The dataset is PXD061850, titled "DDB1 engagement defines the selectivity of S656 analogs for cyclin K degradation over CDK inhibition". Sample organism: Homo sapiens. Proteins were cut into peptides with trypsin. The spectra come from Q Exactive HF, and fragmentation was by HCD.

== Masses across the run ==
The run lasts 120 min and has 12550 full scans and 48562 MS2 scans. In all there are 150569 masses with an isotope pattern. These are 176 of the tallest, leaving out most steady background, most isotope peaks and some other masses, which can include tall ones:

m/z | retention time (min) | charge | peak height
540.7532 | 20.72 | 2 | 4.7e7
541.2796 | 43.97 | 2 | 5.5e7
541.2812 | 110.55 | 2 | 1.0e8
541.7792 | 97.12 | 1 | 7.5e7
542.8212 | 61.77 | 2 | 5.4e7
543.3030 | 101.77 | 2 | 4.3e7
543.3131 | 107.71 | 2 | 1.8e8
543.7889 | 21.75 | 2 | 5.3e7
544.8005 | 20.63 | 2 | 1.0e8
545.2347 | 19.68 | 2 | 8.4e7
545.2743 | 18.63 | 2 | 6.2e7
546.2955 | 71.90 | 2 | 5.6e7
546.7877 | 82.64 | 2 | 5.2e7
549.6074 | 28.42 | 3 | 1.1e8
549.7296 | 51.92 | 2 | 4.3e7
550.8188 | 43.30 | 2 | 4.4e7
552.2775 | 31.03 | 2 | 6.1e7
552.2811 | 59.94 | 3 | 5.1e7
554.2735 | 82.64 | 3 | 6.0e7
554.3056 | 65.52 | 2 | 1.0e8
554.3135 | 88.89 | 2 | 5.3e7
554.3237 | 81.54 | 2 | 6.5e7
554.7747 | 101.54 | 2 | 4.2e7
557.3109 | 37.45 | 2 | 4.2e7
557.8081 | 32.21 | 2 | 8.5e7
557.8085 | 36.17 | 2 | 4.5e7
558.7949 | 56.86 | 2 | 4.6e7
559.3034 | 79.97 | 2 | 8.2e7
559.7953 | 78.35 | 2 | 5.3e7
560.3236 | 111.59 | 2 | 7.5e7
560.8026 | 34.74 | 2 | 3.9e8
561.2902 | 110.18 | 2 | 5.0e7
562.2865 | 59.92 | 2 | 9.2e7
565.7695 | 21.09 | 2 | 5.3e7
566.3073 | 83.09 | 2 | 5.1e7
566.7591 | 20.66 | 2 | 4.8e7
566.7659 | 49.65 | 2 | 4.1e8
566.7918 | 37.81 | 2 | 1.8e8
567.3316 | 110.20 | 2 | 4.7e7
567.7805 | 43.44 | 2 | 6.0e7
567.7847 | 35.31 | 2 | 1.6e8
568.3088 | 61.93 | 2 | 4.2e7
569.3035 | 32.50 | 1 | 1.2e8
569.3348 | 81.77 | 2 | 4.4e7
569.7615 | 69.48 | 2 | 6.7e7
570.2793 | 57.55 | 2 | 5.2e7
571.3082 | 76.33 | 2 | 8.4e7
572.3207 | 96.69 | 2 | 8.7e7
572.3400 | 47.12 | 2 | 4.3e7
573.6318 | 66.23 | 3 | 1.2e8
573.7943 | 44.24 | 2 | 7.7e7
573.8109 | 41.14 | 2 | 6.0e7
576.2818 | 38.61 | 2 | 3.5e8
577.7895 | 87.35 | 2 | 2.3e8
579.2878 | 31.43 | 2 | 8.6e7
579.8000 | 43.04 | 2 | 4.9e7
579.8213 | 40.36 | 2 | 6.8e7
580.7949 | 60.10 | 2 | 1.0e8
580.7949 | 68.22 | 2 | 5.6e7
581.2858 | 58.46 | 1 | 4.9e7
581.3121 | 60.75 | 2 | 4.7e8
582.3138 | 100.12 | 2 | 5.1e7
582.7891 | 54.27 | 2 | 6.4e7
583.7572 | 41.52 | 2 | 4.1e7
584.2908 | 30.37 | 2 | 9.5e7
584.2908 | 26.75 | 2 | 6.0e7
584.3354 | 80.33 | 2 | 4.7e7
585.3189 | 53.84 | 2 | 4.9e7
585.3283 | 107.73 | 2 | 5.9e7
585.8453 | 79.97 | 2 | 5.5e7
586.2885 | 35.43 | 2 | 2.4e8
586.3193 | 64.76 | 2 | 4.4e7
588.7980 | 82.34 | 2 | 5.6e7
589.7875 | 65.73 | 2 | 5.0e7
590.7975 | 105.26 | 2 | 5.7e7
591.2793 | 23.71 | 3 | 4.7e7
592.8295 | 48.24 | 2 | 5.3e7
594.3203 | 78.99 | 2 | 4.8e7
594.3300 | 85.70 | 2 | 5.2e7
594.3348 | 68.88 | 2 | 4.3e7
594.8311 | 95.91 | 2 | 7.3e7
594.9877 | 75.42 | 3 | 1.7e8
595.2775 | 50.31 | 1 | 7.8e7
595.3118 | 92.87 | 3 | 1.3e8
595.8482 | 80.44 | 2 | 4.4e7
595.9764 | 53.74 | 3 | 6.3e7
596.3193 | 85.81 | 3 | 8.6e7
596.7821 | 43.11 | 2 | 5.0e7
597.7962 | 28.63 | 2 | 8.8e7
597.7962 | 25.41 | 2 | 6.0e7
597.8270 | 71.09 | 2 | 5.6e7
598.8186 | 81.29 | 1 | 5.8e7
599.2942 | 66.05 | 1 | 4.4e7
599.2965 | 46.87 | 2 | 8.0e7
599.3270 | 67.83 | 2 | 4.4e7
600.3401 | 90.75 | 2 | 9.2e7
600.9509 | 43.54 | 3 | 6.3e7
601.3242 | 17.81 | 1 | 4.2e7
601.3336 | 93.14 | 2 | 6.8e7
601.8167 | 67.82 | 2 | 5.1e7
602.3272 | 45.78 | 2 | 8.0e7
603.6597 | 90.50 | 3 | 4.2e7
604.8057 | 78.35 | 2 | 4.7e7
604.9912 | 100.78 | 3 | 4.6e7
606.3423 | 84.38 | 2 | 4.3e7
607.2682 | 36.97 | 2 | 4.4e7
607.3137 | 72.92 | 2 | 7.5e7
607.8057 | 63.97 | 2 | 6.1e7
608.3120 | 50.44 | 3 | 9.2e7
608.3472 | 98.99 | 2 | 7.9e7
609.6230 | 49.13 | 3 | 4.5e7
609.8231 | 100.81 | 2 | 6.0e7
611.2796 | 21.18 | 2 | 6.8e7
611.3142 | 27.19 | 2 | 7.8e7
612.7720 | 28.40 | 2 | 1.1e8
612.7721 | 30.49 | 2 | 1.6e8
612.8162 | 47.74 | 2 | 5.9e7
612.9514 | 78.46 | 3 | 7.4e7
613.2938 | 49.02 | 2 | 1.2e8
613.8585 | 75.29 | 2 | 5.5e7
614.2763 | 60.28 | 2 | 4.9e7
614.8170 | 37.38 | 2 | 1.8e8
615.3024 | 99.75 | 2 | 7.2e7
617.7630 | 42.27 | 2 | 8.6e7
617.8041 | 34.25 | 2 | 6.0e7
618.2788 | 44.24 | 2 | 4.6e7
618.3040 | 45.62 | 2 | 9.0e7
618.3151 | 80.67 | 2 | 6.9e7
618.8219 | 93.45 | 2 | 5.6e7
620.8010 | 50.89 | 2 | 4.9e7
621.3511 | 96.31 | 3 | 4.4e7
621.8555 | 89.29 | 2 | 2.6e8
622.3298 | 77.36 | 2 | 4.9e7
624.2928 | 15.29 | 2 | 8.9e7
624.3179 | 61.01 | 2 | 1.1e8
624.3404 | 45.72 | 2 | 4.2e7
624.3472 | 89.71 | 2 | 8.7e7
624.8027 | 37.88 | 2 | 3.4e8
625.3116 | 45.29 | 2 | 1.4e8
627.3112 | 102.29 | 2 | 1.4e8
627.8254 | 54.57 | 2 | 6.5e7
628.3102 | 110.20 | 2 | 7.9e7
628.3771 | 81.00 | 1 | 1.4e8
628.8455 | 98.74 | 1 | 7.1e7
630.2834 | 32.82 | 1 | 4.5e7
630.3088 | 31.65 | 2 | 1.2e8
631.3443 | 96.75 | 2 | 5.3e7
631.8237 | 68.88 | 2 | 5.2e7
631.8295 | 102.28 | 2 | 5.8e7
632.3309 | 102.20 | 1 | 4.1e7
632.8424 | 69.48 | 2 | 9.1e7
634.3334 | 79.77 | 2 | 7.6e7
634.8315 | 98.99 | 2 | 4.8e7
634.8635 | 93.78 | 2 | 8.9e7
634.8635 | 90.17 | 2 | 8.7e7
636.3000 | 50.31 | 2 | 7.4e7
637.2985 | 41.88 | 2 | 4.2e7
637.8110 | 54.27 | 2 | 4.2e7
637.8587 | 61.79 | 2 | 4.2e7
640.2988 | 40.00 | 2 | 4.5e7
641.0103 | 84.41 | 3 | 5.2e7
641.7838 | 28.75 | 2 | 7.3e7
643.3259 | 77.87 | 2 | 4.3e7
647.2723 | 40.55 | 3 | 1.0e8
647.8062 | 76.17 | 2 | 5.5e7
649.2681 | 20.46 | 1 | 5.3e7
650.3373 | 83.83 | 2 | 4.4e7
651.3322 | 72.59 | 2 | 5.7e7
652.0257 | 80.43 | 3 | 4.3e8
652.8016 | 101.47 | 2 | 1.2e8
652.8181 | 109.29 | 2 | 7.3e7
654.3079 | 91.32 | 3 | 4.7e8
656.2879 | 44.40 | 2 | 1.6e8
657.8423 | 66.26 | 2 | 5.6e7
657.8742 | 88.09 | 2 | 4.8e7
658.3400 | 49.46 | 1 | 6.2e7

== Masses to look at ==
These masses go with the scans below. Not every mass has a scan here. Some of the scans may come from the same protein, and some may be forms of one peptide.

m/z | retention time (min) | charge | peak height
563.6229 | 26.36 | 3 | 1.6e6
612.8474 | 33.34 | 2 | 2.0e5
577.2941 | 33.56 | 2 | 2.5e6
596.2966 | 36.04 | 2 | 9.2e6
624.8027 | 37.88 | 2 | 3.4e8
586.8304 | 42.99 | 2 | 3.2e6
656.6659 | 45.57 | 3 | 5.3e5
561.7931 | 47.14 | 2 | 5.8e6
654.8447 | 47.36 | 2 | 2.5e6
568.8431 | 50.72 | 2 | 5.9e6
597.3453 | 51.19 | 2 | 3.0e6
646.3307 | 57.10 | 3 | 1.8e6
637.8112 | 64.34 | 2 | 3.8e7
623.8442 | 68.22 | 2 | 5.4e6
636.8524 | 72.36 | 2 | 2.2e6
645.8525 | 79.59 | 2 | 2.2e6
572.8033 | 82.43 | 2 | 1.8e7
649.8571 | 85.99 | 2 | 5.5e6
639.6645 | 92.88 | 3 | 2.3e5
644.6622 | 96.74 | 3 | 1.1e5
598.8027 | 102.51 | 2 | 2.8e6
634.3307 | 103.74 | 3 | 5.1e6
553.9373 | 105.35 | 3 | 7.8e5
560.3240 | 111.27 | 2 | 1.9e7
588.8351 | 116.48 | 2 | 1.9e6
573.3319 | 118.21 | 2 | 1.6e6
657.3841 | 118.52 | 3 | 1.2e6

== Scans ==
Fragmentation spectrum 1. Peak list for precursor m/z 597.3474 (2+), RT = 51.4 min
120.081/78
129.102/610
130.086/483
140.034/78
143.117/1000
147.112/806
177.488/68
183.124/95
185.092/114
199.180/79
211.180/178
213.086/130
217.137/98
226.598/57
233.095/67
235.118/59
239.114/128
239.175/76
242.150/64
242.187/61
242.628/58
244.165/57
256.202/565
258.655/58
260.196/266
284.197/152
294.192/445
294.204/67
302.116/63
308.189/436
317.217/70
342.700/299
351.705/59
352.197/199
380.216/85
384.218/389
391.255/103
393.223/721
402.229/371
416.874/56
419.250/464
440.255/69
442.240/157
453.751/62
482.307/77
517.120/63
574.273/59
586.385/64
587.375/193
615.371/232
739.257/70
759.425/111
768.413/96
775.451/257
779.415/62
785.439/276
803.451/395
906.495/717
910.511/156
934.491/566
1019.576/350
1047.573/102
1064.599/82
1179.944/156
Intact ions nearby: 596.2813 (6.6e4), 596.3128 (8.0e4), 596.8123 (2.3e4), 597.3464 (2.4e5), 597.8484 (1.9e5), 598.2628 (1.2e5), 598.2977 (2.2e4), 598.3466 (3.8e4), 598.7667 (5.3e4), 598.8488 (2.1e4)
Ion assignments: 147.112 is y1 +K; 260.196 is y2 +I; 183.124 is b1 +[Delta:H(2)C(2)]-R; 419.250 is b3 +VH; 615.371 is b5 +PV; 308.189 is b5(2+); 351.705 is b6(2+) +S; 803.451 is b7 +T; 402.229 is b7(2+); 934.491 is b8 +M; 1047.573 is b9 +I; 129.102 is y1-18; 130.086 is y1-17; 242.187 is y2-18; 342.700 is b6-18(2+); 785.439 is b7-18; 393.223 is b7-18(2+); 391.255 is a3; 587.375 is a5; 775.451 is a7; 906.495 is a8; 1019.576 is a9; 233.095 is int TM; 235.118 is int HP
First choice: [Delta:H(2)C(2)]-RVHPVSTMIK
How sure: 0.75
Could also be: anything else, 0.25
Source protein: L-lactate dehydrogenase A chain (LDHA, P00338), if the peptide is right

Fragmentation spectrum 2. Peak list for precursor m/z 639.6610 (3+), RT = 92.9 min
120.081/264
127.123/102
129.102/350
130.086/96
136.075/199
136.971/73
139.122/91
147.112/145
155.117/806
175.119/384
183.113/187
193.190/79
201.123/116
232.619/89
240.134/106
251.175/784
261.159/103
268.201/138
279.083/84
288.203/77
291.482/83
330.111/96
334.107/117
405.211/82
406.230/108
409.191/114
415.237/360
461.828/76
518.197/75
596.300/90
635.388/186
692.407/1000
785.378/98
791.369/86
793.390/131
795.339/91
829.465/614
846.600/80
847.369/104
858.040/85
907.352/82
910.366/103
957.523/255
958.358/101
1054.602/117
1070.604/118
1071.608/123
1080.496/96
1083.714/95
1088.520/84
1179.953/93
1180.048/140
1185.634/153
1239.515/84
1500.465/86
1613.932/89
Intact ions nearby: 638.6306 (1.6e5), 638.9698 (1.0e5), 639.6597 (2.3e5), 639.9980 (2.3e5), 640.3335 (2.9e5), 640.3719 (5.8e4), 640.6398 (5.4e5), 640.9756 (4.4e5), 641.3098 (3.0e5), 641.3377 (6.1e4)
Ion assignments: 175.119 is y1 +R; 288.203 is y2 +L; 635.388 is y5 +SLF; 692.407 is y6 +G; 829.465 is y7 +H; 415.237 is y7(2+); 957.523 is y8 +Q; 1070.604 is y9 +L; 1185.634 is y10 +D; 268.201 is b2 +[Delta:H(2)C(2)]-LK; 847.369 is b7; 1088.520 is b9 +LQ; 406.230 is y7-18(2+); 251.175 is b2-17; 183.113 is int SL-18; 201.123 is int SL; 261.159 is int LF; 279.083 is int M[Oxidation]M; 334.107 is int GEM[Oxidation]; 405.211 is int GSLF; 120.081 is immonium F; 1071.608 is y9 M+1
First choice: [Delta:H(2)C(2)]-LKGEM[Oxidation]MDLQHGSLFLR
How sure: 0.50
Could also be: [Delta:H(2)C(2)]-LKGEMM[Oxidation]DLQHGSLFLR, 0.35; anything else, 0.15
The fragments leave the site open.
Source protein: L-lactate dehydrogenase A chain (LDHA, P00338)

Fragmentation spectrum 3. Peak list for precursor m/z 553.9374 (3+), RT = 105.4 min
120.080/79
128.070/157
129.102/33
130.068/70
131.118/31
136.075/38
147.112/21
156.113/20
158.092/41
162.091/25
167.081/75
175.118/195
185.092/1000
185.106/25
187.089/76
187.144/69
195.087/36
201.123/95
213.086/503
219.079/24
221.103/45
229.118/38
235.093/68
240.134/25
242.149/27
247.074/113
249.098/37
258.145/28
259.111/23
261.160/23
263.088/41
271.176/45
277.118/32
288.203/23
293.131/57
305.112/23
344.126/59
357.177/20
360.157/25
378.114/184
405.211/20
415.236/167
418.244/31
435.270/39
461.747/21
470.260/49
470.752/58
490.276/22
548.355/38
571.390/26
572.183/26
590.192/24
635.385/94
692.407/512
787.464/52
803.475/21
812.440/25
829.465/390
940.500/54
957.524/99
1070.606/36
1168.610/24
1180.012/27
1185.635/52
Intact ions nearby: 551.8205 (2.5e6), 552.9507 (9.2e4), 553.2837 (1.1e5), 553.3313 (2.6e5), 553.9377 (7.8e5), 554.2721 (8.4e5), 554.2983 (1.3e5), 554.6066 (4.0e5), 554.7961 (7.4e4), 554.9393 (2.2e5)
Ion assignments: 175.118 is y1 +R; 288.203 is y2 +L; 435.270 is y3 +F; 548.355 is y4 +L; 635.385 is y5 +S; 692.407 is y6 +G; 829.465 is y7 +H; 415.236 is y7(2+); 957.524 is y8 +Q; 1070.606 is y9 +L; 1185.635 is y10 +D; 213.086 is b2 +[Delta:H(2)C(2)]-GE; 344.126 is b3 +M; 590.192 is b5 +MD; 158.092 is y1-17; 271.176 is y2-17; 418.244 is y3-17; 812.440 is y7-17; 940.500 is y8-17; 470.260 is y8-18(2+); 470.752 is y8-17(2+); 1168.610 is y10-17; 572.183 is b5-18; 185.092 is a2; 195.087 is int HG; 201.123 is int SL; 219.079 is int MD-28; 229.118 is int DL; 235.093 is int MM-28; 240.134 is int GSL-18; 242.149 is int LQ; 247.074 is int MD; 258.145 is int GSL; 261.160 is int LF; 263.088 is int MM; 357.177 is int DLQ; 360.157 is int MDL; 378.114 is int MMD; 405.211 is int GSLF; 120.080 is immonium F
First choice: [Delta:H(2)C(2)]-GEMMDLQHGSLFLR
How sure: 0.85
Could also be: anything else, 0.15
Source protein: L-lactate dehydrogenase A chain (LDHA, P00338)

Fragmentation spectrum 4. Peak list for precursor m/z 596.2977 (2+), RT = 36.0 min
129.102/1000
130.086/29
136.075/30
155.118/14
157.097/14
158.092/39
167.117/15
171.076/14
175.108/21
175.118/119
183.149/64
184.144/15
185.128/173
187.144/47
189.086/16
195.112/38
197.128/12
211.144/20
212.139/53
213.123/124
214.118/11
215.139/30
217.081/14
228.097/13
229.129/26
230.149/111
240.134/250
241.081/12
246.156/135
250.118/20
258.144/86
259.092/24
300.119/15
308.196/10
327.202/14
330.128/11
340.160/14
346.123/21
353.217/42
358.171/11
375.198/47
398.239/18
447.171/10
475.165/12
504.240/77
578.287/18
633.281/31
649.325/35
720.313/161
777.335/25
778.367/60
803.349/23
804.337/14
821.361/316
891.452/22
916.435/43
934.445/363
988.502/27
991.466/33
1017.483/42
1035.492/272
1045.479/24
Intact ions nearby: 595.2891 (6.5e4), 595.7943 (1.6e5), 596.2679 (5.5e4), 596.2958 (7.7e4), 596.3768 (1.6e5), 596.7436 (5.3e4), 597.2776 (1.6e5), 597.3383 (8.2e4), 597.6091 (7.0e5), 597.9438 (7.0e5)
Ion assignments: 175.118 is y1 +R; 246.156 is y2 +A; 375.198 is y3 +E; 504.240 is y4 +E; 633.281 is y5 +E; 720.313 is y6 +S; 821.361 is y7 +T; 934.445 is y8 +L; 1035.492 is y9 +T; 157.097 is b1 +[Carbamidomethyl]-V; 258.144 is b2 +T; 158.092 is y1-17; 229.129 is y2-17; 358.171 is y3-17; 803.349 is y7-18; 804.337 is y7-17; 916.435 is y8-18; 240.134 is b2-18; 353.217 is b3-18; 129.102 is a1; 230.149 is a2; 171.076 is int TS-18; 187.144 is int TL-28; 189.086 is int TS; 197.128 is int TL-18; 215.139 is int TL; 217.081 is int SE; 241.081 is int EE-18; 259.092 is int EE; 330.128 is int EEA; 346.123 is int SEE; 447.171 is int TSEE; 475.165 is int SEEE
First choice: [Carbamidomethyl]-VTLTSEEEAR
How sure: 0.85
Could also be: anything else, 0.15
Source protein: L-lactate dehydrogenase A chain (LDHA, P00338)

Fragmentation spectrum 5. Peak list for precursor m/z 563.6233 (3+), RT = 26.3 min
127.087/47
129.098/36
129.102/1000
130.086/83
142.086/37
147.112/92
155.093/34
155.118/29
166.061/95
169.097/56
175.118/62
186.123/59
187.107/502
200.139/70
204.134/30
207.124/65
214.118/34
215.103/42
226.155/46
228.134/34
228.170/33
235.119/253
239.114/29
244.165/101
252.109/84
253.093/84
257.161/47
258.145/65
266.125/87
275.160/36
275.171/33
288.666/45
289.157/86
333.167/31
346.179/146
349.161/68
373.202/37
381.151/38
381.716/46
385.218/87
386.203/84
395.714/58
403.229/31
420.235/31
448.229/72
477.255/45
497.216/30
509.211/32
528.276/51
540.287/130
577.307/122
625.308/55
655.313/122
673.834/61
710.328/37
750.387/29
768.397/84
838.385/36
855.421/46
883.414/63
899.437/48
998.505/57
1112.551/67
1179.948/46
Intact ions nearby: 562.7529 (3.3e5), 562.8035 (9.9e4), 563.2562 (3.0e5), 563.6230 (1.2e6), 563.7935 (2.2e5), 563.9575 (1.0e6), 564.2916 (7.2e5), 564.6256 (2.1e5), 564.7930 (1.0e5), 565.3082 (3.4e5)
Ion assignments: 147.112 is y1 +K; 275.171 is y2 +Q; 403.229 is y3 +Q; 540.287 is y4 +H; 655.313 is y5 +D; 768.397 is y6 +I; 899.437 is y7 +M; 998.505 is y8 +V; 1112.551 is y9 +N; 625.308 is y10(2+) +H; 673.834 is y11(2+) +P; 215.103 is b2 +DV; 577.307 is b5 +KPH; 289.157 is b5(2+); 346.179 is b6(2+) +N; 395.714 is b7(2+) +V; 129.102 is y1-18; 130.086 is y1-17; 257.161 is y2-18; 258.145 is y2-17; 385.218 is y3-18; 386.203 is y3-17; 750.387 is y6-18; 187.107 is a2; 349.161 is int PHN; 381.151 is int DHQ; 448.229 is int PHNV; 477.255 is int KPHN; 497.216 is int MIDH; 509.211 is int DHQQ
First choice: DVKPHNVMIDHQQK
How sure: 0.99
Source protein: Casein kinase II subunit alpha' (CSNK2A2, P19784)

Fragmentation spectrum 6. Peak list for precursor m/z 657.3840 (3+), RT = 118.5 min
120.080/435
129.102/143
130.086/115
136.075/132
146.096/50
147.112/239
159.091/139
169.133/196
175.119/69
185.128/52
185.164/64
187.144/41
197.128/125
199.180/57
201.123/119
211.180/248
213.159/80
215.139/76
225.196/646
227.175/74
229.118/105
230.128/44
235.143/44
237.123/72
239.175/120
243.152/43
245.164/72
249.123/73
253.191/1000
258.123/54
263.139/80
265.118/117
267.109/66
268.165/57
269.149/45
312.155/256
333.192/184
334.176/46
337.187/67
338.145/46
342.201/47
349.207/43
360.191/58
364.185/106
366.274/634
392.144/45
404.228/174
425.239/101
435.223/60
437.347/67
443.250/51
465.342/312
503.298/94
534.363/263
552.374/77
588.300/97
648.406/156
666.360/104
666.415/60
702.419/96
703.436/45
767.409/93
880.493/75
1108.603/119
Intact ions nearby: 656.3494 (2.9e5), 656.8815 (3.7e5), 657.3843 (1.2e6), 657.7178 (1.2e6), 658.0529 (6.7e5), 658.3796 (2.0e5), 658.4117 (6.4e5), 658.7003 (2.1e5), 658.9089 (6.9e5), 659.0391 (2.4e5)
Ion assignments: 147.112 is y1 +K; 333.192 is y2 +W; 404.228 is y3 +A; 503.298 is y4 +V; 666.360 is y5 +Y; 767.409 is y6 +T; 880.493 is y7 +L; 1108.603 is y9 +DI; 253.191 is b2 +[Delta:H(2)C(2)]-LL; 366.274 is b3 +I; 465.342 is b4 +V; 552.374 is b5 +S; 666.415 is b6 +N; 129.102 is y1-18; 130.086 is y1-17; 534.363 is b5-18; 648.406 is b6-18; 225.196 is a2; 437.347 is a4; 169.133 is int PV-28; 185.164 is int IV-28; 187.144 is int LT-28; 197.128 is int PV; 199.180 is int LI-28; 201.123 is int DI-28; 213.159 is int IV; 215.139 is int LT; 227.175 is int LI; 229.118 is int DI; 230.128 is int AW-28; 235.143 is int YV-28; 237.123 is int TY-28; 258.123 is int AW; 263.139 is int YV; 265.118 is int TY; 312.155 is int PVD; 334.176 is int YVA; 342.201 is int DIL; 364.185 is int TYV; 425.239 is int PVDI; 435.223 is int TYVA; 443.250 is int DILT; 136.075 is immonium Y; 159.091 is immonium W
First choice: [Delta:H(2)C(2)]-LLIVSNPVDILTYVAWK
How sure: 0.90
Source protein: L-lactate dehydrogenase A chain (LDHA, P00338) (or a close relative)

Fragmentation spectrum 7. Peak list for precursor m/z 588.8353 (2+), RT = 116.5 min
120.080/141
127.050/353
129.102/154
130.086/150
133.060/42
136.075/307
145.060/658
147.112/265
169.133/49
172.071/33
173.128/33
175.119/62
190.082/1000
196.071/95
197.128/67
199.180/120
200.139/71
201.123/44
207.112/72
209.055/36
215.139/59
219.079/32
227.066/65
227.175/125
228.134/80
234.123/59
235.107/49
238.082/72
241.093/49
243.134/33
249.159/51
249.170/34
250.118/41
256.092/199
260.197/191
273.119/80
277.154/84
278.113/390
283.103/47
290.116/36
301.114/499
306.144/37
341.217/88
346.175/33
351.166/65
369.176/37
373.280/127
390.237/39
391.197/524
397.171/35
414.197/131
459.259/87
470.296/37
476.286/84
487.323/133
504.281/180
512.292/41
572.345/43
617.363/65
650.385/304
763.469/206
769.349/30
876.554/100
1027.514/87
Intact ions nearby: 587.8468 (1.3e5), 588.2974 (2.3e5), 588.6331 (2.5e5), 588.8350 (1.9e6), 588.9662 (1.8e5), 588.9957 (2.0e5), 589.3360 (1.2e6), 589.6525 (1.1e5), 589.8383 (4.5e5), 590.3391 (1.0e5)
Ion assignments: 147.112 is y1 +K; 260.197 is y2 +L; 373.280 is y3 +L; 487.323 is y4 +N; 650.385 is y5 +Y; 763.469 is y6 +I; 876.554 is y7 +L; 301.114 is b2 +[Carbamidomethyl]-DQ; 414.197 is b3 +L; 129.102 is y1-18; 130.086 is y1-17; 470.296 is y4-17; 283.103 is b2-18; 397.171 is b3-17; 145.060 is a1; 273.119 is a2; 341.217 is int NLL; 390.237 is int LIY; 391.197 is int IYN; 504.281 is int LIYN; 136.075 is immonium Y
First choice: [Carbamidomethyl]-DQLIYNLLK
How sure: 0.70
Could also be: anything else, 0.30
Source protein: L-lactate dehydrogenase A chain (LDHA, P00338), if the peptide is right

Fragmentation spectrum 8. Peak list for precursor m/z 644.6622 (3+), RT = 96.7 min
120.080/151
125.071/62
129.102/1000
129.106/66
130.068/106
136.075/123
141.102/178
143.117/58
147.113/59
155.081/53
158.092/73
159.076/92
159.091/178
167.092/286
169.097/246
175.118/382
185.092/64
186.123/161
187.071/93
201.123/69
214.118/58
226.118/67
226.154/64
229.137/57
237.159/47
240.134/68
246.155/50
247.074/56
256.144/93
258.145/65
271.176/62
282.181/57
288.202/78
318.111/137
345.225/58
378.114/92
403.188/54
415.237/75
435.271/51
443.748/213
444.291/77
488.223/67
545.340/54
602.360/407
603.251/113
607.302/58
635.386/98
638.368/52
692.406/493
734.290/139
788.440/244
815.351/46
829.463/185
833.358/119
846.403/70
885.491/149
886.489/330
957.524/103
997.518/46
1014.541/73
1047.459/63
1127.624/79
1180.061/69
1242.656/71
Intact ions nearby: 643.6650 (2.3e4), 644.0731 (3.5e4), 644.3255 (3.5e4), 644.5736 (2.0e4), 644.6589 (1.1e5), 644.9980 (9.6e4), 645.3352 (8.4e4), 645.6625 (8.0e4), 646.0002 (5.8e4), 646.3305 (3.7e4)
Ion assignments: 175.118 is y1 +R; 288.202 is y2 +L; 435.271 is y3 +F; 635.386 is y5 +SL; 692.406 is y6 +G; 886.489 is y7 +H[Carbamidomethyl]; 443.748 is y7(2+); 1014.541 is y8 +Q; 1127.624 is y9 +L; 1242.656 is y10 +D; 158.092 is y1-17; 271.176 is y2-17; 997.518 is y8-17; 282.181 is b3-17; 141.102 is b3-18(2+); 240.134 is int GSL-18; 258.145 is int GSL; 318.111 is int GEM; 378.114 is int MMD; 120.080 is immonium F
First choice: LKGEMMDLQH[Carbamidomethyl]GSLFLR
How sure: 0.35
Could also be: anything else, 0.65
Source protein: L-lactate dehydrogenase A chain (LDHA, P00338), if the peptide is right

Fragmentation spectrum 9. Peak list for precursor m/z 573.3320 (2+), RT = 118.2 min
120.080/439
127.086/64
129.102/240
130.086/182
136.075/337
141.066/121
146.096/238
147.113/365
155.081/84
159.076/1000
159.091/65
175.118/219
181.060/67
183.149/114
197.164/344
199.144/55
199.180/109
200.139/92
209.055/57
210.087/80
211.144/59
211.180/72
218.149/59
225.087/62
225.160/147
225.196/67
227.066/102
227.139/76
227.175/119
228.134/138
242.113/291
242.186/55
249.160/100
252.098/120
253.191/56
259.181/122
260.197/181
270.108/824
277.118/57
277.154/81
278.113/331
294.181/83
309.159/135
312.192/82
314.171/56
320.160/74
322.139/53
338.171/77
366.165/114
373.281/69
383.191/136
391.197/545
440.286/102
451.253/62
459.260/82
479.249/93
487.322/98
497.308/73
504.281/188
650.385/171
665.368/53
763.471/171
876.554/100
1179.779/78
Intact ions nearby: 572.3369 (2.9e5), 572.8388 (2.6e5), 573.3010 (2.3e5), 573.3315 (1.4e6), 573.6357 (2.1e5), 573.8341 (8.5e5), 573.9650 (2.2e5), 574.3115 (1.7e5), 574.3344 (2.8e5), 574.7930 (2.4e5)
Ion assignments: 147.113 is y1 +K; 260.197 is y2 +L; 373.281 is y3 +L; 487.322 is y4 +N; 650.385 is y5 +Y; 763.471 is y6 +I; 876.554 is y7 +L; 270.108 is b2 +[Delta:H(2)C(2)]-DQ; 383.191 is b3 +L; 129.102 is y1-18; 130.086 is y1-17; 242.186 is y2-18; 252.098 is b2-18; 366.165 is b3-17; 479.249 is b4-17; 242.113 is a2; 391.197 is int IYN; 504.281 is int LIYN; 136.075 is immonium Y
First choice: [Delta:H(2)C(2)]-DQLIYNLLK
How sure: 0.80
Could also be: anything else, 0.20
Source protein: L-lactate dehydrogenase A chain (LDHA, P00338), if the peptide is right

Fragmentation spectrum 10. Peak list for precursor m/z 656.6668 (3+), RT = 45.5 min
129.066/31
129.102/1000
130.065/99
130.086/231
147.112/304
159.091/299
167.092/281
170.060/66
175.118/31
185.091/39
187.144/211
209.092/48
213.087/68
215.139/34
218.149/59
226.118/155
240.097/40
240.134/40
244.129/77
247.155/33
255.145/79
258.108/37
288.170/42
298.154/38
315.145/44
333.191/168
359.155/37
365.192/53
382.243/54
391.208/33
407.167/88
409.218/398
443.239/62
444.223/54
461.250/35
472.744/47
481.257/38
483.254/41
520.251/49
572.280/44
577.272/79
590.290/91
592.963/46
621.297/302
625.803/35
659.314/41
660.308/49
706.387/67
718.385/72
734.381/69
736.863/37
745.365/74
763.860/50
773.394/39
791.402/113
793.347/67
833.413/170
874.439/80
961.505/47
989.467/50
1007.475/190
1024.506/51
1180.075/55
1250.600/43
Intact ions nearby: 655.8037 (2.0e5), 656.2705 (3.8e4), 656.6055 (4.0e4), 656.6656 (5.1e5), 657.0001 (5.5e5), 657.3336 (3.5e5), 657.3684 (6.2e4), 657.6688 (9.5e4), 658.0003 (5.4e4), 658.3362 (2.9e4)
Ion assignments: 147.112 is y1 +K; 333.191 is y2 +W; 461.250 is y3 +Q; 590.290 is y4 +E; 718.385 is y5 +K; 833.413 is y6 +D; 961.505 is y7 +K; 481.257 is y7(2+); 215.139 is b2 +TL; 409.218 is b3 +H[Carbamidomethyl]; 621.297 is b5 +PD; 734.381 is b6 +L; 791.402 is b7 +G; 1007.475 is b9 +TD; 1250.600 is b11 +KD; 625.803 is b11(2+); 129.102 is y1-18; 130.086 is y1-17; 443.239 is y3-18; 444.223 is y3-17; 572.280 is y4-18; 472.744 is y7-17(2+); 391.208 is b3-18; 773.394 is b7-18; 874.439 is b8-18; 989.467 is b9-18; 745.365 is b13-18(2+); 187.144 is a2; 706.387 is a6; 185.091 is int PD-28; 213.087 is int PD; 240.097 is int EQ-18; 244.129 is int DK; 258.108 is int EQ; 315.145 is int QW; 359.155 is int DKD; 407.167 is int H[Carbamidomethyl]PD; 520.251 is int LH[Carbamidomethyl]PD; 159.091 is immonium W
First choice: TLH[Carbamidomethyl]PDLGTDKDKEQWK
How sure: 0.50
Could also be: [Carbamidomethyl]-TLHPDLGTDKDKEQWK, 0.25; anything else, 0.25
The fragments leave the site open.
Source protein: L-lactate dehydrogenase A chain (LDHA, P00338), if the peptide is right

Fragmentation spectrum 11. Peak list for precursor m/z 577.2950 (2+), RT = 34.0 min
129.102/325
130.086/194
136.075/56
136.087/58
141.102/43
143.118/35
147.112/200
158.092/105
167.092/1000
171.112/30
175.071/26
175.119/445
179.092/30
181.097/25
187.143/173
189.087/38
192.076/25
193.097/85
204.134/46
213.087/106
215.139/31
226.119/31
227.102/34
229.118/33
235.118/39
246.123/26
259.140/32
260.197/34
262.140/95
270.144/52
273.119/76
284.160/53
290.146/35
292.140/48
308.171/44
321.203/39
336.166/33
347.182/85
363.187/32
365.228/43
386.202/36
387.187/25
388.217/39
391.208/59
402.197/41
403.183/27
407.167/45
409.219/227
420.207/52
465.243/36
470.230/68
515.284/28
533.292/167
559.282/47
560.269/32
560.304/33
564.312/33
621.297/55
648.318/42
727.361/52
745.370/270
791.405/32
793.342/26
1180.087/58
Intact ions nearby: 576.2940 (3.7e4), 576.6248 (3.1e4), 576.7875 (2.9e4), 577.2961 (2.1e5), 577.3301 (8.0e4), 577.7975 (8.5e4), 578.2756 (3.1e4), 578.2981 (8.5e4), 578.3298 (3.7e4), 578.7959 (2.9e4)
Ion assignments: 147.112 is y1 +K; 262.140 is y2 +D; 363.187 is y3 +T; 420.207 is y4 +G; 533.292 is y5 +L; 648.318 is y6 +D; 745.370 is y7 +P; 470.230 is y8(2+) +H[Carbamidomethyl]; 215.139 is b2 +TL; 409.219 is b3 +H[Carbamidomethyl]; 621.297 is b5 +PD; 791.405 is b7 +LG; 129.102 is y1-18; 130.086 is y1-17; 402.197 is y4-18; 403.183 is y4-17; 515.284 is y5-18; 727.361 is y7-18; 391.208 is b3-18; 187.143 is a2; 387.187 is int DLGT; 407.167 is int H[Carbamidomethyl]PD
First choice: TLH[Carbamidomethyl]PDLGTDK
How sure: 0.90
Source protein: L-lactate dehydrogenase A chain (LDHA, P00338)

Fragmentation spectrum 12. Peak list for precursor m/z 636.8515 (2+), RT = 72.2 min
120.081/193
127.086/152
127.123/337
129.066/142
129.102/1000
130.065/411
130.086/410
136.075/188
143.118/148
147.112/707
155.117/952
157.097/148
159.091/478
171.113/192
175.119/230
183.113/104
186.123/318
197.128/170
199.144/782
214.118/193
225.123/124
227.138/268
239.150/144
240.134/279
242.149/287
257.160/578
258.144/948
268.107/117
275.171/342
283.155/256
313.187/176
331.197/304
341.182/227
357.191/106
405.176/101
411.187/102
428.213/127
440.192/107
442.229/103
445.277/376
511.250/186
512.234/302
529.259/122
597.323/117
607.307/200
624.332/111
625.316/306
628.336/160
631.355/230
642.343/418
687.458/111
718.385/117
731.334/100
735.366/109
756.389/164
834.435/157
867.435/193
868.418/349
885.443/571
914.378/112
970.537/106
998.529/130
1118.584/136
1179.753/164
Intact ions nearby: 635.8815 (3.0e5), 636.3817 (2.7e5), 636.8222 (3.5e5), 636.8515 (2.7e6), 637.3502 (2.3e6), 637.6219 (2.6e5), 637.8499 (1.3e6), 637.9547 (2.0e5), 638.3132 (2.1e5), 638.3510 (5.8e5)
Ion assignments: 147.112 is y1 +K; 275.171 is y2 +Q; 445.277 is y4 +GI; 631.355 is y5 +W; 1118.584 is y10; 155.117 is b1 +[Delta:H(2)C(2)]-K; 242.149 is b2 +S; 313.187 is b3 +A; 428.213 is b4 +D; 529.259 is b5 +T; 642.343 is b6 +L; 885.443 is b8 +WG; 998.529 is b9 +I; 129.102 is y1-18; 130.086 is y1-17; 257.160 is y2-18; 258.144 is y2-17; 225.123 is b2-17; 411.187 is b4-17; 511.250 is b5-18; 512.234 is b5-17; 624.332 is b6-18; 625.316 is b6-17; 867.435 is b8-18; 868.418 is b8-17; 127.123 is a1; 970.537 is a9; 628.336 is precursor-17(2+); 143.118 is int GI-28; 171.113 is int GI; 357.191 is int LWG; 159.091 is immonium W
First choice: [Delta:H(2)C(2)]-KSADTLWGIQK
How sure: 0.90
Source protein: L-lactate dehydrogenase A chain (LDHA, P00338)

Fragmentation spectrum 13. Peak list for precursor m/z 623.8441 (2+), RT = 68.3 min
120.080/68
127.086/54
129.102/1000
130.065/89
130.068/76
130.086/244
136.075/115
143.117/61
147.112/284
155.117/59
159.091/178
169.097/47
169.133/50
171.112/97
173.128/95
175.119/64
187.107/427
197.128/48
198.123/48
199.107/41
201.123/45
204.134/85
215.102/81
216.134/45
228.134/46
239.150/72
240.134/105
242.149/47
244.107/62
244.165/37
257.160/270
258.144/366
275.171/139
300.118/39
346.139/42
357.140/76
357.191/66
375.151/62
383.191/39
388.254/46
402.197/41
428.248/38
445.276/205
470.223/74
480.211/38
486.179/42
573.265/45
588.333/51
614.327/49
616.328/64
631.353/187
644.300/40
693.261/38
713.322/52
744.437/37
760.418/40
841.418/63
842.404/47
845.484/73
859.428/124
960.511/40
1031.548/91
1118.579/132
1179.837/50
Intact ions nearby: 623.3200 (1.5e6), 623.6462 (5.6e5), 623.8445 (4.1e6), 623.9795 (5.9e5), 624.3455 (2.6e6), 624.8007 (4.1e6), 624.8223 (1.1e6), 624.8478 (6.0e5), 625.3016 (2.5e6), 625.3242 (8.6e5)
Compared with scan 12, the neutral mass is about 26.01 Da lighter. The peaks in common include that scan's y1, y2, y4, y5 and y10. Moved by the same mass: that scan's b2 to 216.134, b4 to 402.197, b6 to 616.328, b8 to 859.428.
Ion assignments: 147.112 is y1 +K; 275.171 is y2 +Q; 388.254 is y3 +I; 445.276 is y4 +G; 631.353 is y5 +W; 744.437 is y6 +L; 845.484 is y7 +T; 960.511 is y8 +D; 1031.548 is y9 +A; 1118.579 is y10 +S; 216.134 is b2 +KS; 402.197 is b4 +AD; 616.328 is b6 +TL; 859.428 is b8 +WG; 129.102 is y1-18; 130.086 is y1-17; 257.160 is y2-18; 258.144 is y2-17; 428.248 is y4-17; 614.327 is y5-17; 198.123 is b2-18; 199.107 is b2-17; 841.418 is b8-18; 842.404 is b8-17; 588.333 is a6; 357.191 is int LWG; 375.151 is int SADT; 159.091 is immonium W
First choice: KSADTLWGIQK
How sure: 0.99
Source protein: L-lactate dehydrogenase A chain (LDHA, P00338)

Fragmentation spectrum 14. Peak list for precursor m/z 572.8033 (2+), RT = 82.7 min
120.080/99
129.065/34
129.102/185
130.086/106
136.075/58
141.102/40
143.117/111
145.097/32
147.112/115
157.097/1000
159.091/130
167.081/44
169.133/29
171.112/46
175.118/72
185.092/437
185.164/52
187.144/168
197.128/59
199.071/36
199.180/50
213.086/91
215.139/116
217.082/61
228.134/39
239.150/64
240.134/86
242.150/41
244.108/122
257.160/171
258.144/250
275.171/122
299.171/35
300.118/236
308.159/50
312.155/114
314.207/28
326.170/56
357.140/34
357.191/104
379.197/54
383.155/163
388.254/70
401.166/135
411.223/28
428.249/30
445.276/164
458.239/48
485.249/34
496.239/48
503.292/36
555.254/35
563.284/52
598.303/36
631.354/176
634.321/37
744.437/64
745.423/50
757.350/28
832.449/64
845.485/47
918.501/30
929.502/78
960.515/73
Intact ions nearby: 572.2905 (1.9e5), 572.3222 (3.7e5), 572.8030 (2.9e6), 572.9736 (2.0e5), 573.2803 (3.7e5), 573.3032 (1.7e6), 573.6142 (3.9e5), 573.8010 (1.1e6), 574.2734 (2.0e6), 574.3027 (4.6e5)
Relative to scan 12, the neutral mass is about 128.10 Da lighter. The peaks in common include scan 12's y1, y2, y4 and y5. Shifted by that mass: that scan's b3 to 185.092 (b2 here), b4 to 300.118 (b3 here), b5 to 401.166 (b4 here), b8 to 757.350 (b7 here).
Ion assignments: 147.112 is y1 +K; 275.171 is y2 +Q; 388.254 is y3 +I; 445.276 is y4 +G; 631.354 is y5 +W; 744.437 is y6 +L; 845.485 is y7 +T; 960.515 is y8 +D; 185.092 is b2 +[Delta:H(2)C(2)]-SA; 300.118 is b3 +D; 401.166 is b4 +T; 757.350 is b7 +LWG; 129.102 is y1-18; 130.086 is y1-17; 257.160 is y2-18; 258.144 is y2-17; 428.249 is y4-17; 167.081 is b2-18; 383.155 is b4-18; 496.239 is b5-18; 157.097 is a2; 143.117 is int GI-28; 171.112 is int GI; 187.144 is int TL-28; 197.128 is int TL-18; 199.071 is int DT-18; 215.139 is int TL; 217.082 is int DT; 242.150 is int IQ; 244.108 is int WG; 299.171 is int GIQ; 357.191 is int LWG; 458.239 is int TLWG; 485.249 is int WGIQ; 159.091 is immonium W
First choice: [Delta:H(2)C(2)]-SADTLWGIQK
How sure: 0.85
Could also be: anything else, 0.15
Source protein: L-lactate dehydrogenase A chain (LDHA, P00338)

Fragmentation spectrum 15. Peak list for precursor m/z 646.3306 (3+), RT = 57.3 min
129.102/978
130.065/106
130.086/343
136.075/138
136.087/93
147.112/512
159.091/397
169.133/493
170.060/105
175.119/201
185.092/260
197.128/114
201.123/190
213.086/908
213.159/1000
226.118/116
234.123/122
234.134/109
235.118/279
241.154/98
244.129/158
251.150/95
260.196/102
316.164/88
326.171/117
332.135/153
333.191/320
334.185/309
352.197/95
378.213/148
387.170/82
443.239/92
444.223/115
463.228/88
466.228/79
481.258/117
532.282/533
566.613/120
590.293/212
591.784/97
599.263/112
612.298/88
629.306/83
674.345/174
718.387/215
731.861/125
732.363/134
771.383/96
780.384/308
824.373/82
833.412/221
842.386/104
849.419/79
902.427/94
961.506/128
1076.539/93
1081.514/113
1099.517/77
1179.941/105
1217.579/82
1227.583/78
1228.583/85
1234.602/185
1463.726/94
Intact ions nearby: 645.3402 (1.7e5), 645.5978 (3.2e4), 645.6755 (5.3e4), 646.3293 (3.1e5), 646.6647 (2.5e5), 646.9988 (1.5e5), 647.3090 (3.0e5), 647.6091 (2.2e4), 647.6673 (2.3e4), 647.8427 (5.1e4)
Ion assignments: 147.112 is y1 +K; 333.191 is y2 +W; 718.387 is y5 +KEQ; 833.412 is y6 +D; 961.506 is y7 +K; 481.258 is y7(2+); 1076.539 is y8 +D; 1234.602 is y10 +GT; 731.861 is y12(2+) +DL; 780.384 is y13(2+) +P; 241.154 is b2 +[Delta:H(2)C(2)]-TL; 378.213 is b3 +H; 590.293 is b5 +PD; 674.345 is b12(2+); 129.102 is y1-18; 130.086 is y1-17; 316.164 is y2-17; 443.239 is y3-18; 444.223 is y3-17; 1217.579 is y10-17; 771.383 is y13-18(2+); 213.159 is a2; 185.092 is int PD-28; 213.086 is int PD; 235.118 is int HP; 244.129 is int DK; 251.150 is int LH; 326.171 is int PDL; 463.228 is int LHPD; 599.263 is int PDLGTD; 159.091 is immonium W; 732.363 is y12(2+) M+1
First choice: [Delta:H(2)C(2)]-TLHPDLGTDKDKEQWK
How sure: 0.85
Could also be: anything else, 0.15
Source protein: L-lactate dehydrogenase A chain (LDHA, P00338)

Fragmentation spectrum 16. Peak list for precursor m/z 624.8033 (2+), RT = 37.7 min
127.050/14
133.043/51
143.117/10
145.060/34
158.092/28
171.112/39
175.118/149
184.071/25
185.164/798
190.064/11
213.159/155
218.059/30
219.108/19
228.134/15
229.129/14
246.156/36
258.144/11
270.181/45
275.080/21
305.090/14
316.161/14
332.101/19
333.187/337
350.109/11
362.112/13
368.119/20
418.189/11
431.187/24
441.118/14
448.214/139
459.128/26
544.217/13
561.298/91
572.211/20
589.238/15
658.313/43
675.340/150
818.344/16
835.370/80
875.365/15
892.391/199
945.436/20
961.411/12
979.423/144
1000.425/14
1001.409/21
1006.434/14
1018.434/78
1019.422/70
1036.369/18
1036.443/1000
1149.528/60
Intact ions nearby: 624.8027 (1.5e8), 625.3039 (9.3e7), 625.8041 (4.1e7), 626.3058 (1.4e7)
Ion assignments: 175.118 is y1 +R; 246.156 is y2 +A; 333.187 is y3 +S; 448.214 is y4 +D; 561.298 is y5 +L; 675.340 is y6 +N; 835.370 is y7 +C[Carbamidomethyl]; 418.189 is y7(2+); 892.391 is y8 +G; 979.423 is y9 +S; 1036.443 is y10 +G; 1149.528 is y11 +I; 213.159 is b2 +VI; 270.181 is b3 +G; 158.092 is y1-17; 229.129 is y2-17; 316.161 is y3-17; 431.187 is y4-17; 658.313 is y6-17; 818.344 is y7-17; 875.365 is y8-17; 961.411 is y9-18; 1018.434 is y10-18; 1019.422 is y10-17; 185.164 is a2; 127.050 is int GS-18; 143.117 is int IG-28; 145.060 is int GS; 171.112 is int IG; 190.064 is int GC[Carbamidomethyl]-28; 218.059 is int GC[Carbamidomethyl]; 228.134 is int NL; 258.144 is int IGS; 275.080 is int C[Carbamidomethyl]N; 305.090 is int SGC[Carbamidomethyl]; 332.101 is int GC[Carbamidomethyl]N; 362.112 is int GSGC[Carbamidomethyl]; 133.043 is immonium C(cam)
First choice: VIGSGC[Carbamidomethyl]NLDSAR
How sure: 0.99
Source protein: L-lactate dehydrogenase A chain (LDHA, P00338) (or a close relative)

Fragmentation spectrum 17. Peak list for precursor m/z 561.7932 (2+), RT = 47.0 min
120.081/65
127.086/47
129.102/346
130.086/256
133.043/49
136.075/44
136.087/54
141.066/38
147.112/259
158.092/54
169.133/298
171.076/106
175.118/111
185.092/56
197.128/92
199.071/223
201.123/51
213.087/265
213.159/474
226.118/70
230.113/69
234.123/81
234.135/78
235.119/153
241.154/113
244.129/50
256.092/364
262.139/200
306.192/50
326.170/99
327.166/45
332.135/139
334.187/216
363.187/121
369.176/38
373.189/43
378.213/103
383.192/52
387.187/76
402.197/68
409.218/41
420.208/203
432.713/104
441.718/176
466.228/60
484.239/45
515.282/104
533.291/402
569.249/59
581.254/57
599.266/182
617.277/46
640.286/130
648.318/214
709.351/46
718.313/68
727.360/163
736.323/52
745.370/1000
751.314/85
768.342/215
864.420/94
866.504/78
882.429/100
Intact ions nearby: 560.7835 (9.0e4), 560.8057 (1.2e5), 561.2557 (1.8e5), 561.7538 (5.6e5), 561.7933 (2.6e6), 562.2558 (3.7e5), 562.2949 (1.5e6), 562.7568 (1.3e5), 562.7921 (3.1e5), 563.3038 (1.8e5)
Against scan 11, this peptide measures about 31.00 Da lighter. Shared peaks include scan 11's y1, y2, y3, y4, y5, y6 and y7. Moved by the same mass: that scan's b3 to 378.213.
Ion assignments: 147.112 is y1 +K; 262.139 is y2 +D; 363.187 is y3 +T; 420.208 is y4 +G; 533.291 is y5 +L; 648.318 is y6 +D; 745.370 is y7 +P; 373.189 is y7(2+); 882.429 is y8 +H; 441.718 is y8(2+); 241.154 is b2 +[Delta:H(2)C(2)]-TL; 378.213 is b3 +H; 129.102 is y1-18; 130.086 is y1-17; 244.129 is y2-18; 402.197 is y4-18; 515.282 is y5-18; 727.360 is y7-18; 864.420 is y8-18; 432.713 is y8-18(2+); 213.159 is a2; 185.092 is int PD-28; 213.087 is int PD; 235.119 is int HP; 326.170 is int PDL; 383.192 is int PDLG; 387.187 is int DLGT; 484.239 is int PDLGT; 599.266 is int PDLGTD
First choice: [Delta:H(2)C(2)]-TLHPDLGTDK
How sure: 0.90
Source protein: L-lactate dehydrogenase A chain (LDHA, P00338)

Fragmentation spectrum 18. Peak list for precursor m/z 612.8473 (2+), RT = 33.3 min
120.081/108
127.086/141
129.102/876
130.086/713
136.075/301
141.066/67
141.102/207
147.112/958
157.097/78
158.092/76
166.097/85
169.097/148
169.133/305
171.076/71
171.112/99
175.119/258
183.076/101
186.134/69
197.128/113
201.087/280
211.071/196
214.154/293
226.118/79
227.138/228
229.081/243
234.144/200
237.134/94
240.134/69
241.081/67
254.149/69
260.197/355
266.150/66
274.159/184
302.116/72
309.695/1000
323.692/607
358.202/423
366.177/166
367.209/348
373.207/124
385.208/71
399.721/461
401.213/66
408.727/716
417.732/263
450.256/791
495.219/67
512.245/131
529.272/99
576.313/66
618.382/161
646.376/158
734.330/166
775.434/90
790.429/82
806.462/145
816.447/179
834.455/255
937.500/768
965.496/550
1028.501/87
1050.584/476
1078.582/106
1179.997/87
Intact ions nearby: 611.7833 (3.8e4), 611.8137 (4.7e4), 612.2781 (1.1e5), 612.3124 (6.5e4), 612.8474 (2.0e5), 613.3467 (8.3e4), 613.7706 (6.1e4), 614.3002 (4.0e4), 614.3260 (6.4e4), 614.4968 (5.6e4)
Ion assignments: 147.112 is y1 +K; 260.197 is y2 +I; 775.434 is y7; 450.256 is b3 +RVH[Carbamidomethyl]; 646.376 is b5 +PV; 323.692 is b5(2+); 367.209 is b6(2+) +S; 834.455 is b7 +T; 417.732 is b7(2+); 965.496 is b8 +M; 1078.582 is b9 +I; 129.102 is y1-18; 130.086 is y1-17; 1050.584 is y9-18; 358.202 is b6-18(2+); 816.447 is b7-18; 408.727 is b7-18(2+); 618.382 is a5; 806.462 is a7; 937.500 is a8; 169.133 is int PV-28; 197.128 is int PV; 385.208 is int PVST
First choice: RVH[Carbamidomethyl]PVSTMIK
How sure: 0.55
Could also be: [Carbamidomethyl]-RVHPVSTMIK, 0.15; anything else, 0.30
The fragments leave the site open.
Source protein: L-lactate dehydrogenase A chain (LDHA, P00338), if the peptide is right

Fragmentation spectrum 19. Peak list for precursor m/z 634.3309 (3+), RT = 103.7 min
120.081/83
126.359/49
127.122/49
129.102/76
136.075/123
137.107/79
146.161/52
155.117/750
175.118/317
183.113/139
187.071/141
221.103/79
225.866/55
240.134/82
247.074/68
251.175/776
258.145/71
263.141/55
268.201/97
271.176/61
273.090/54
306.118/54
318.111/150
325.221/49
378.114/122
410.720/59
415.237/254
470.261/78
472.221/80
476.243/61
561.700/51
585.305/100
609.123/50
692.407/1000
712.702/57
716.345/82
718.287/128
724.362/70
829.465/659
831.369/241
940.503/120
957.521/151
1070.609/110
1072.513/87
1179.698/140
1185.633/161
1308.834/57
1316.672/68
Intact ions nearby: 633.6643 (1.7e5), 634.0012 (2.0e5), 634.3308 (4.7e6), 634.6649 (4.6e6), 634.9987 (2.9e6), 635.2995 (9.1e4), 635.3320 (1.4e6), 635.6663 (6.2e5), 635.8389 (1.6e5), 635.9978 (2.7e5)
Against scan 3, the neutral mass is about 241.18 Da heavier. The peaks in common include scan 3's y1, y6, y7, y7(2+), y8, y9 and y10. Shifted by that mass: that scan's b3 to 585.305 (b5 here), b5 to 831.369 (b7 here).
Ion assignments: 175.118 is y1 +R; 692.407 is y6; 829.465 is y7 +H; 415.237 is y7(2+); 957.521 is y8 +Q; 1070.609 is y9 +L; 1185.633 is y10 +D; 1316.672 is y11 +M; 724.362 is y12(2+) +M; 268.201 is b2 +[Delta:H(2)C(2)]-LK; 325.221 is b3 +G; 585.305 is b5 +EM; 716.345 is b6 +M; 831.369 is b7 +D; 1072.513 is b9 +LQ; 271.176 is y2-17; 940.503 is y8-17; 470.261 is y8-18(2+); 251.175 is b2-17; 187.071 is int GE; 240.134 is int GSL-18; 247.074 is int MD; 258.145 is int GSL; 318.111 is int GEM; 378.114 is int MMD; 120.081 is immonium F
First choice: [Delta:H(2)C(2)]-LKGEMMDLQHGSLFLR
How sure: 0.85
Could also be: anything else, 0.15
Source protein: L-lactate dehydrogenase A chain (LDHA, P00338)

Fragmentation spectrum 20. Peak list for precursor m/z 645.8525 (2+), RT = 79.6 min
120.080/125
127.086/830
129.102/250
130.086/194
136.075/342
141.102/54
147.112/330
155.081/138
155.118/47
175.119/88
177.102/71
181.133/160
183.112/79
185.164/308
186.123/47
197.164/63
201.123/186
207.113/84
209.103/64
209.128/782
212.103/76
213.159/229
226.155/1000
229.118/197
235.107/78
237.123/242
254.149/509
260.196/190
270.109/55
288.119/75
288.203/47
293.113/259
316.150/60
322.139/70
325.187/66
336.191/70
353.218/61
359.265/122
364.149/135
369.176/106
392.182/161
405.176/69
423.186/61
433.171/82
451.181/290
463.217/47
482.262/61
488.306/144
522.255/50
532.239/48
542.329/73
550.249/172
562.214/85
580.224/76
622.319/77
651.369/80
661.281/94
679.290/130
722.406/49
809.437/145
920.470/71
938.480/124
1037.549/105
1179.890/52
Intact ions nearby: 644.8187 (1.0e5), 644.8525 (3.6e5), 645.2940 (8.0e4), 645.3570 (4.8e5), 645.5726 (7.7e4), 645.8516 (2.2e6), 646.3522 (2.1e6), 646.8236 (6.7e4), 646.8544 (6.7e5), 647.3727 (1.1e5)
Ion assignments: 147.112 is y1 +K; 260.196 is y2 +I; 359.265 is y3 +V; 488.306 is y4 +E; 651.369 is y5 +Y; 722.406 is y6 +A; 809.437 is y7 +S; 938.480 is y8 +E; 1037.549 is y9 +V; 155.081 is b1 +[Delta:H(2)C(2)]-Q; 254.149 is b2 +V; 353.218 is b3 +V; 482.262 is b4 +E; 129.102 is y1-18; 130.086 is y1-17; 920.470 is y8-18; 237.123 is b2-17; 336.191 is b3-17; 622.319 is b6-18; 127.086 is a1; 226.155 is a2; 185.164 is int VI-28; 201.123 is int VE-28; 207.113 is int AY-28; 213.159 is int VI; 229.118 is int VE; 235.107 is int AY; 270.109 is int ESA-18; 288.119 is int ESA; 293.113 is int YE; 316.150 is int VES; 322.139 is int SAY; 364.149 is int AYE; 392.182 is int YEV; 451.181 is int ESAY; 463.217 is int AYEV; 136.075 is immonium Y
First choice: [Delta:H(2)C(2)]-QVVESAYEVIK
How sure: 0.90
Source protein: L-lactate dehydrogenase A chain (LDHA, P00338)

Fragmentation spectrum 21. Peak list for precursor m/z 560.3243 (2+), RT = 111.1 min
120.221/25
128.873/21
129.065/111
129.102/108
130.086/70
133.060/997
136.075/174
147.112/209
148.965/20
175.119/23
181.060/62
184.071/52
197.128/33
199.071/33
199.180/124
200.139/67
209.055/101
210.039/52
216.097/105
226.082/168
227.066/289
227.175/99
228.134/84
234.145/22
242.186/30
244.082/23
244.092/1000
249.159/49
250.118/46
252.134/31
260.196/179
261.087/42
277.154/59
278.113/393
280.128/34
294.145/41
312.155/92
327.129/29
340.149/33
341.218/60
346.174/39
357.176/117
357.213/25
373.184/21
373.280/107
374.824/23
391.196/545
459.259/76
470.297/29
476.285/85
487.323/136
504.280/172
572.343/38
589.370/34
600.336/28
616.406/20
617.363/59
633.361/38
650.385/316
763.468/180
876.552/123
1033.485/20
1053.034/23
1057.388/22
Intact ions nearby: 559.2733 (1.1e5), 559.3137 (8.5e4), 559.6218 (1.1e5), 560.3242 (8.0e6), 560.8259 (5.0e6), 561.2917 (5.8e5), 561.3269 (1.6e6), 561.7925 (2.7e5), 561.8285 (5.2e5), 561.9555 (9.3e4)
Ion assignments: 147.112 is y1 +K; 260.196 is y2 +L; 373.280 is y3 +L; 487.323 is y4 +N; 650.385 is y5 +Y; 763.468 is y6 +I; 876.552 is y7 +L; 244.092 is b2 +DQ; 357.176 is b3 +L; 129.102 is y1-18; 130.086 is y1-17; 242.186 is y2-18; 470.297 is y4-17; 633.361 is y5-17; 226.082 is b2-18; 227.066 is b2-17; 340.149 is b3-17; 216.097 is a2; 199.180 is int LI-28; 200.139 is int NL-28; 227.175 is int LI; 228.134 is int NL; 249.159 is int IY-28; 250.118 is int YN-28; 277.154 is int IY; 278.113 is int YN; 341.218 is int NLL; 391.196 is int IYN; 504.280 is int LIYN; 136.075 is immonium Y
First choice: DQLIYNLLK
How sure: 0.99
Source protein: L-lactate dehydrogenase A chain (LDHA, P00338)

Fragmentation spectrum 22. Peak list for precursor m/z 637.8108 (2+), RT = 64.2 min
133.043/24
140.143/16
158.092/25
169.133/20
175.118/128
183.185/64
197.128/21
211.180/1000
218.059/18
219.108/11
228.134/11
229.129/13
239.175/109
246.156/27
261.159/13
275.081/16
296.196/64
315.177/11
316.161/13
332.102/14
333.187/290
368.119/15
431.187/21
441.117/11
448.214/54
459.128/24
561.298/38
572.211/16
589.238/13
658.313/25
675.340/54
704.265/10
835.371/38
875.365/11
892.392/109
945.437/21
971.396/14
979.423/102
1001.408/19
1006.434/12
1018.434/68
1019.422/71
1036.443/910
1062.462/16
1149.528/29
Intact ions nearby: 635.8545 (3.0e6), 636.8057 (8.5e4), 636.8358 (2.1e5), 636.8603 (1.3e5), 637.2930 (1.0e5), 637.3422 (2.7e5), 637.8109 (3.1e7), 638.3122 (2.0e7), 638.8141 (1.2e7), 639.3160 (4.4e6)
Against scan 16, the neutral mass is about 26.01 Da heavier. Shared peaks include that scan's y4, y5, y6, y7, y8, y9, y10 and y11. Shifted by that mass: that scan's b2 to 239.175, b3 to 296.196.
Ion assignments: 175.118 is y1 +R; 246.156 is y2 +A; 333.187 is y3 +S; 448.214 is y4 +D; 561.298 is y5 +L; 675.340 is y6 +N; 835.371 is y7 +C[Carbamidomethyl]; 892.392 is y8 +G; 979.423 is y9 +S; 1036.443 is y10 +G; 1149.528 is y11 +I; 239.175 is b2 +[Delta:H(2)C(2)]-VI; 296.196 is b3 +G; 158.092 is y1-17; 229.129 is y2-17; 315.177 is y3-18; 316.161 is y3-17; 431.187 is y4-17; 658.313 is y6-17; 875.365 is y8-17; 1018.434 is y10-18; 1019.422 is y10-17; 211.180 is a2; 218.059 is int GC[Carbamidomethyl]; 228.134 is int NL; 275.081 is int C[Carbamidomethyl]N; 332.102 is int GC[Carbamidomethyl]N; 133.043 is immonium C(cam)
First choice: [Delta:H(2)C(2)]-VIGSGC[Carbamidomethyl]NLDSAR
How sure: 0.85
Could also be: anything else, 0.15
Source protein: L-lactate dehydrogenase A chain (LDHA, P00338) (or a close relative)

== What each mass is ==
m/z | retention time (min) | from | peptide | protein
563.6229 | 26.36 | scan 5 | DVKPHNVMIDHQQK | CSNK2A2
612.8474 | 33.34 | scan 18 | RVH[Carbamidomethyl]PVSTMIK (uncertain) | LDHA, if the peptide is right
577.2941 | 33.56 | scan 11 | TLH[Carbamidomethyl]PDLGTDK | LDHA
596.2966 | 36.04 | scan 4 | [Carbamidomethyl]-VTLTSEEEAR | LDHA
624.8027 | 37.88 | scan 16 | VIGSGC[Carbamidomethyl]NLDSAR | LDHA (or a close relative)
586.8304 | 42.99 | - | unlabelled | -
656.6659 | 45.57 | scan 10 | TLH[Carbamidomethyl]PDLGTDKDKEQWK (only a guess) | LDHA, if the peptide is right
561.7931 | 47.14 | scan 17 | [Delta:H(2)C(2)]-TLHPDLGTDK | LDHA
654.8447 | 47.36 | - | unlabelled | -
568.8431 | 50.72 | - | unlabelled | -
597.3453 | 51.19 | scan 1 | [Delta:H(2)C(2)]-RVHPVSTMIK (uncertain) | LDHA, if the peptide is right
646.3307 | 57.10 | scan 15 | [Delta:H(2)C(2)]-TLHPDLGTDKDKEQWK | LDHA
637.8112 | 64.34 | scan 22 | [Delta:H(2)C(2)]-VIGSGC[Carbamidomethyl]NLDSAR | LDHA (or a close relative)
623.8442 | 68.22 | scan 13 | KSADTLWGIQK | LDHA
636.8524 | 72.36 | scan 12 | [Delta:H(2)C(2)]-KSADTLWGIQK | LDHA
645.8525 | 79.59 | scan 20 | [Delta:H(2)C(2)]-QVVESAYEVIK | LDHA
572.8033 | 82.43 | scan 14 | [Delta:H(2)C(2)]-SADTLWGIQK | LDHA
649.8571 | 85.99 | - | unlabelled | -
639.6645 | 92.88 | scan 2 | [Delta:H(2)C(2)]-LKGEM[Oxidation]MDLQHGSLFLR (site uncertain) | LDHA
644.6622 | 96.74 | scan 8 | LKGEMMDLQH[Carbamidomethyl]GSLFLR (only a guess) | LDHA, if the peptide is right
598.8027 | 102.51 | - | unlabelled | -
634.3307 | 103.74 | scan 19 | [Delta:H(2)C(2)]-LKGEMMDLQHGSLFLR | LDHA
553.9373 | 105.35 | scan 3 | [Delta:H(2)C(2)]-GEMMDLQHGSLFLR | LDHA
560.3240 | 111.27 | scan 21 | DQLIYNLLK | LDHA
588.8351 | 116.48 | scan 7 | [Carbamidomethyl]-DQLIYNLLK (uncertain) | LDHA, if the peptide is right
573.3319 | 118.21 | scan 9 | [Delta:H(2)C(2)]-DQLIYNLLK (uncertain) | LDHA, if the peptide is right
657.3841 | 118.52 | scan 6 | [Delta:H(2)C(2)]-LLIVSNPVDILTYVAWK | LDHA (or a close relative)

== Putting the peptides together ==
- Scans 2, 3, 4, 6, 11, 12, 13, 14, 15, 16, 17, 19, 20, 21 and 22: 11 peptides of L-lactate dehydrogenase A chain (LDHA, P00338). These scans cover residues 6-14, 58-73, 133-149, 158-169, 213-228, 233-243, 306-315 and 318-328 of its 332 residues. 2 of the peptides could also come from a close relative. Scans 1, 7, 8, 9, 10 and 18 may belong here too.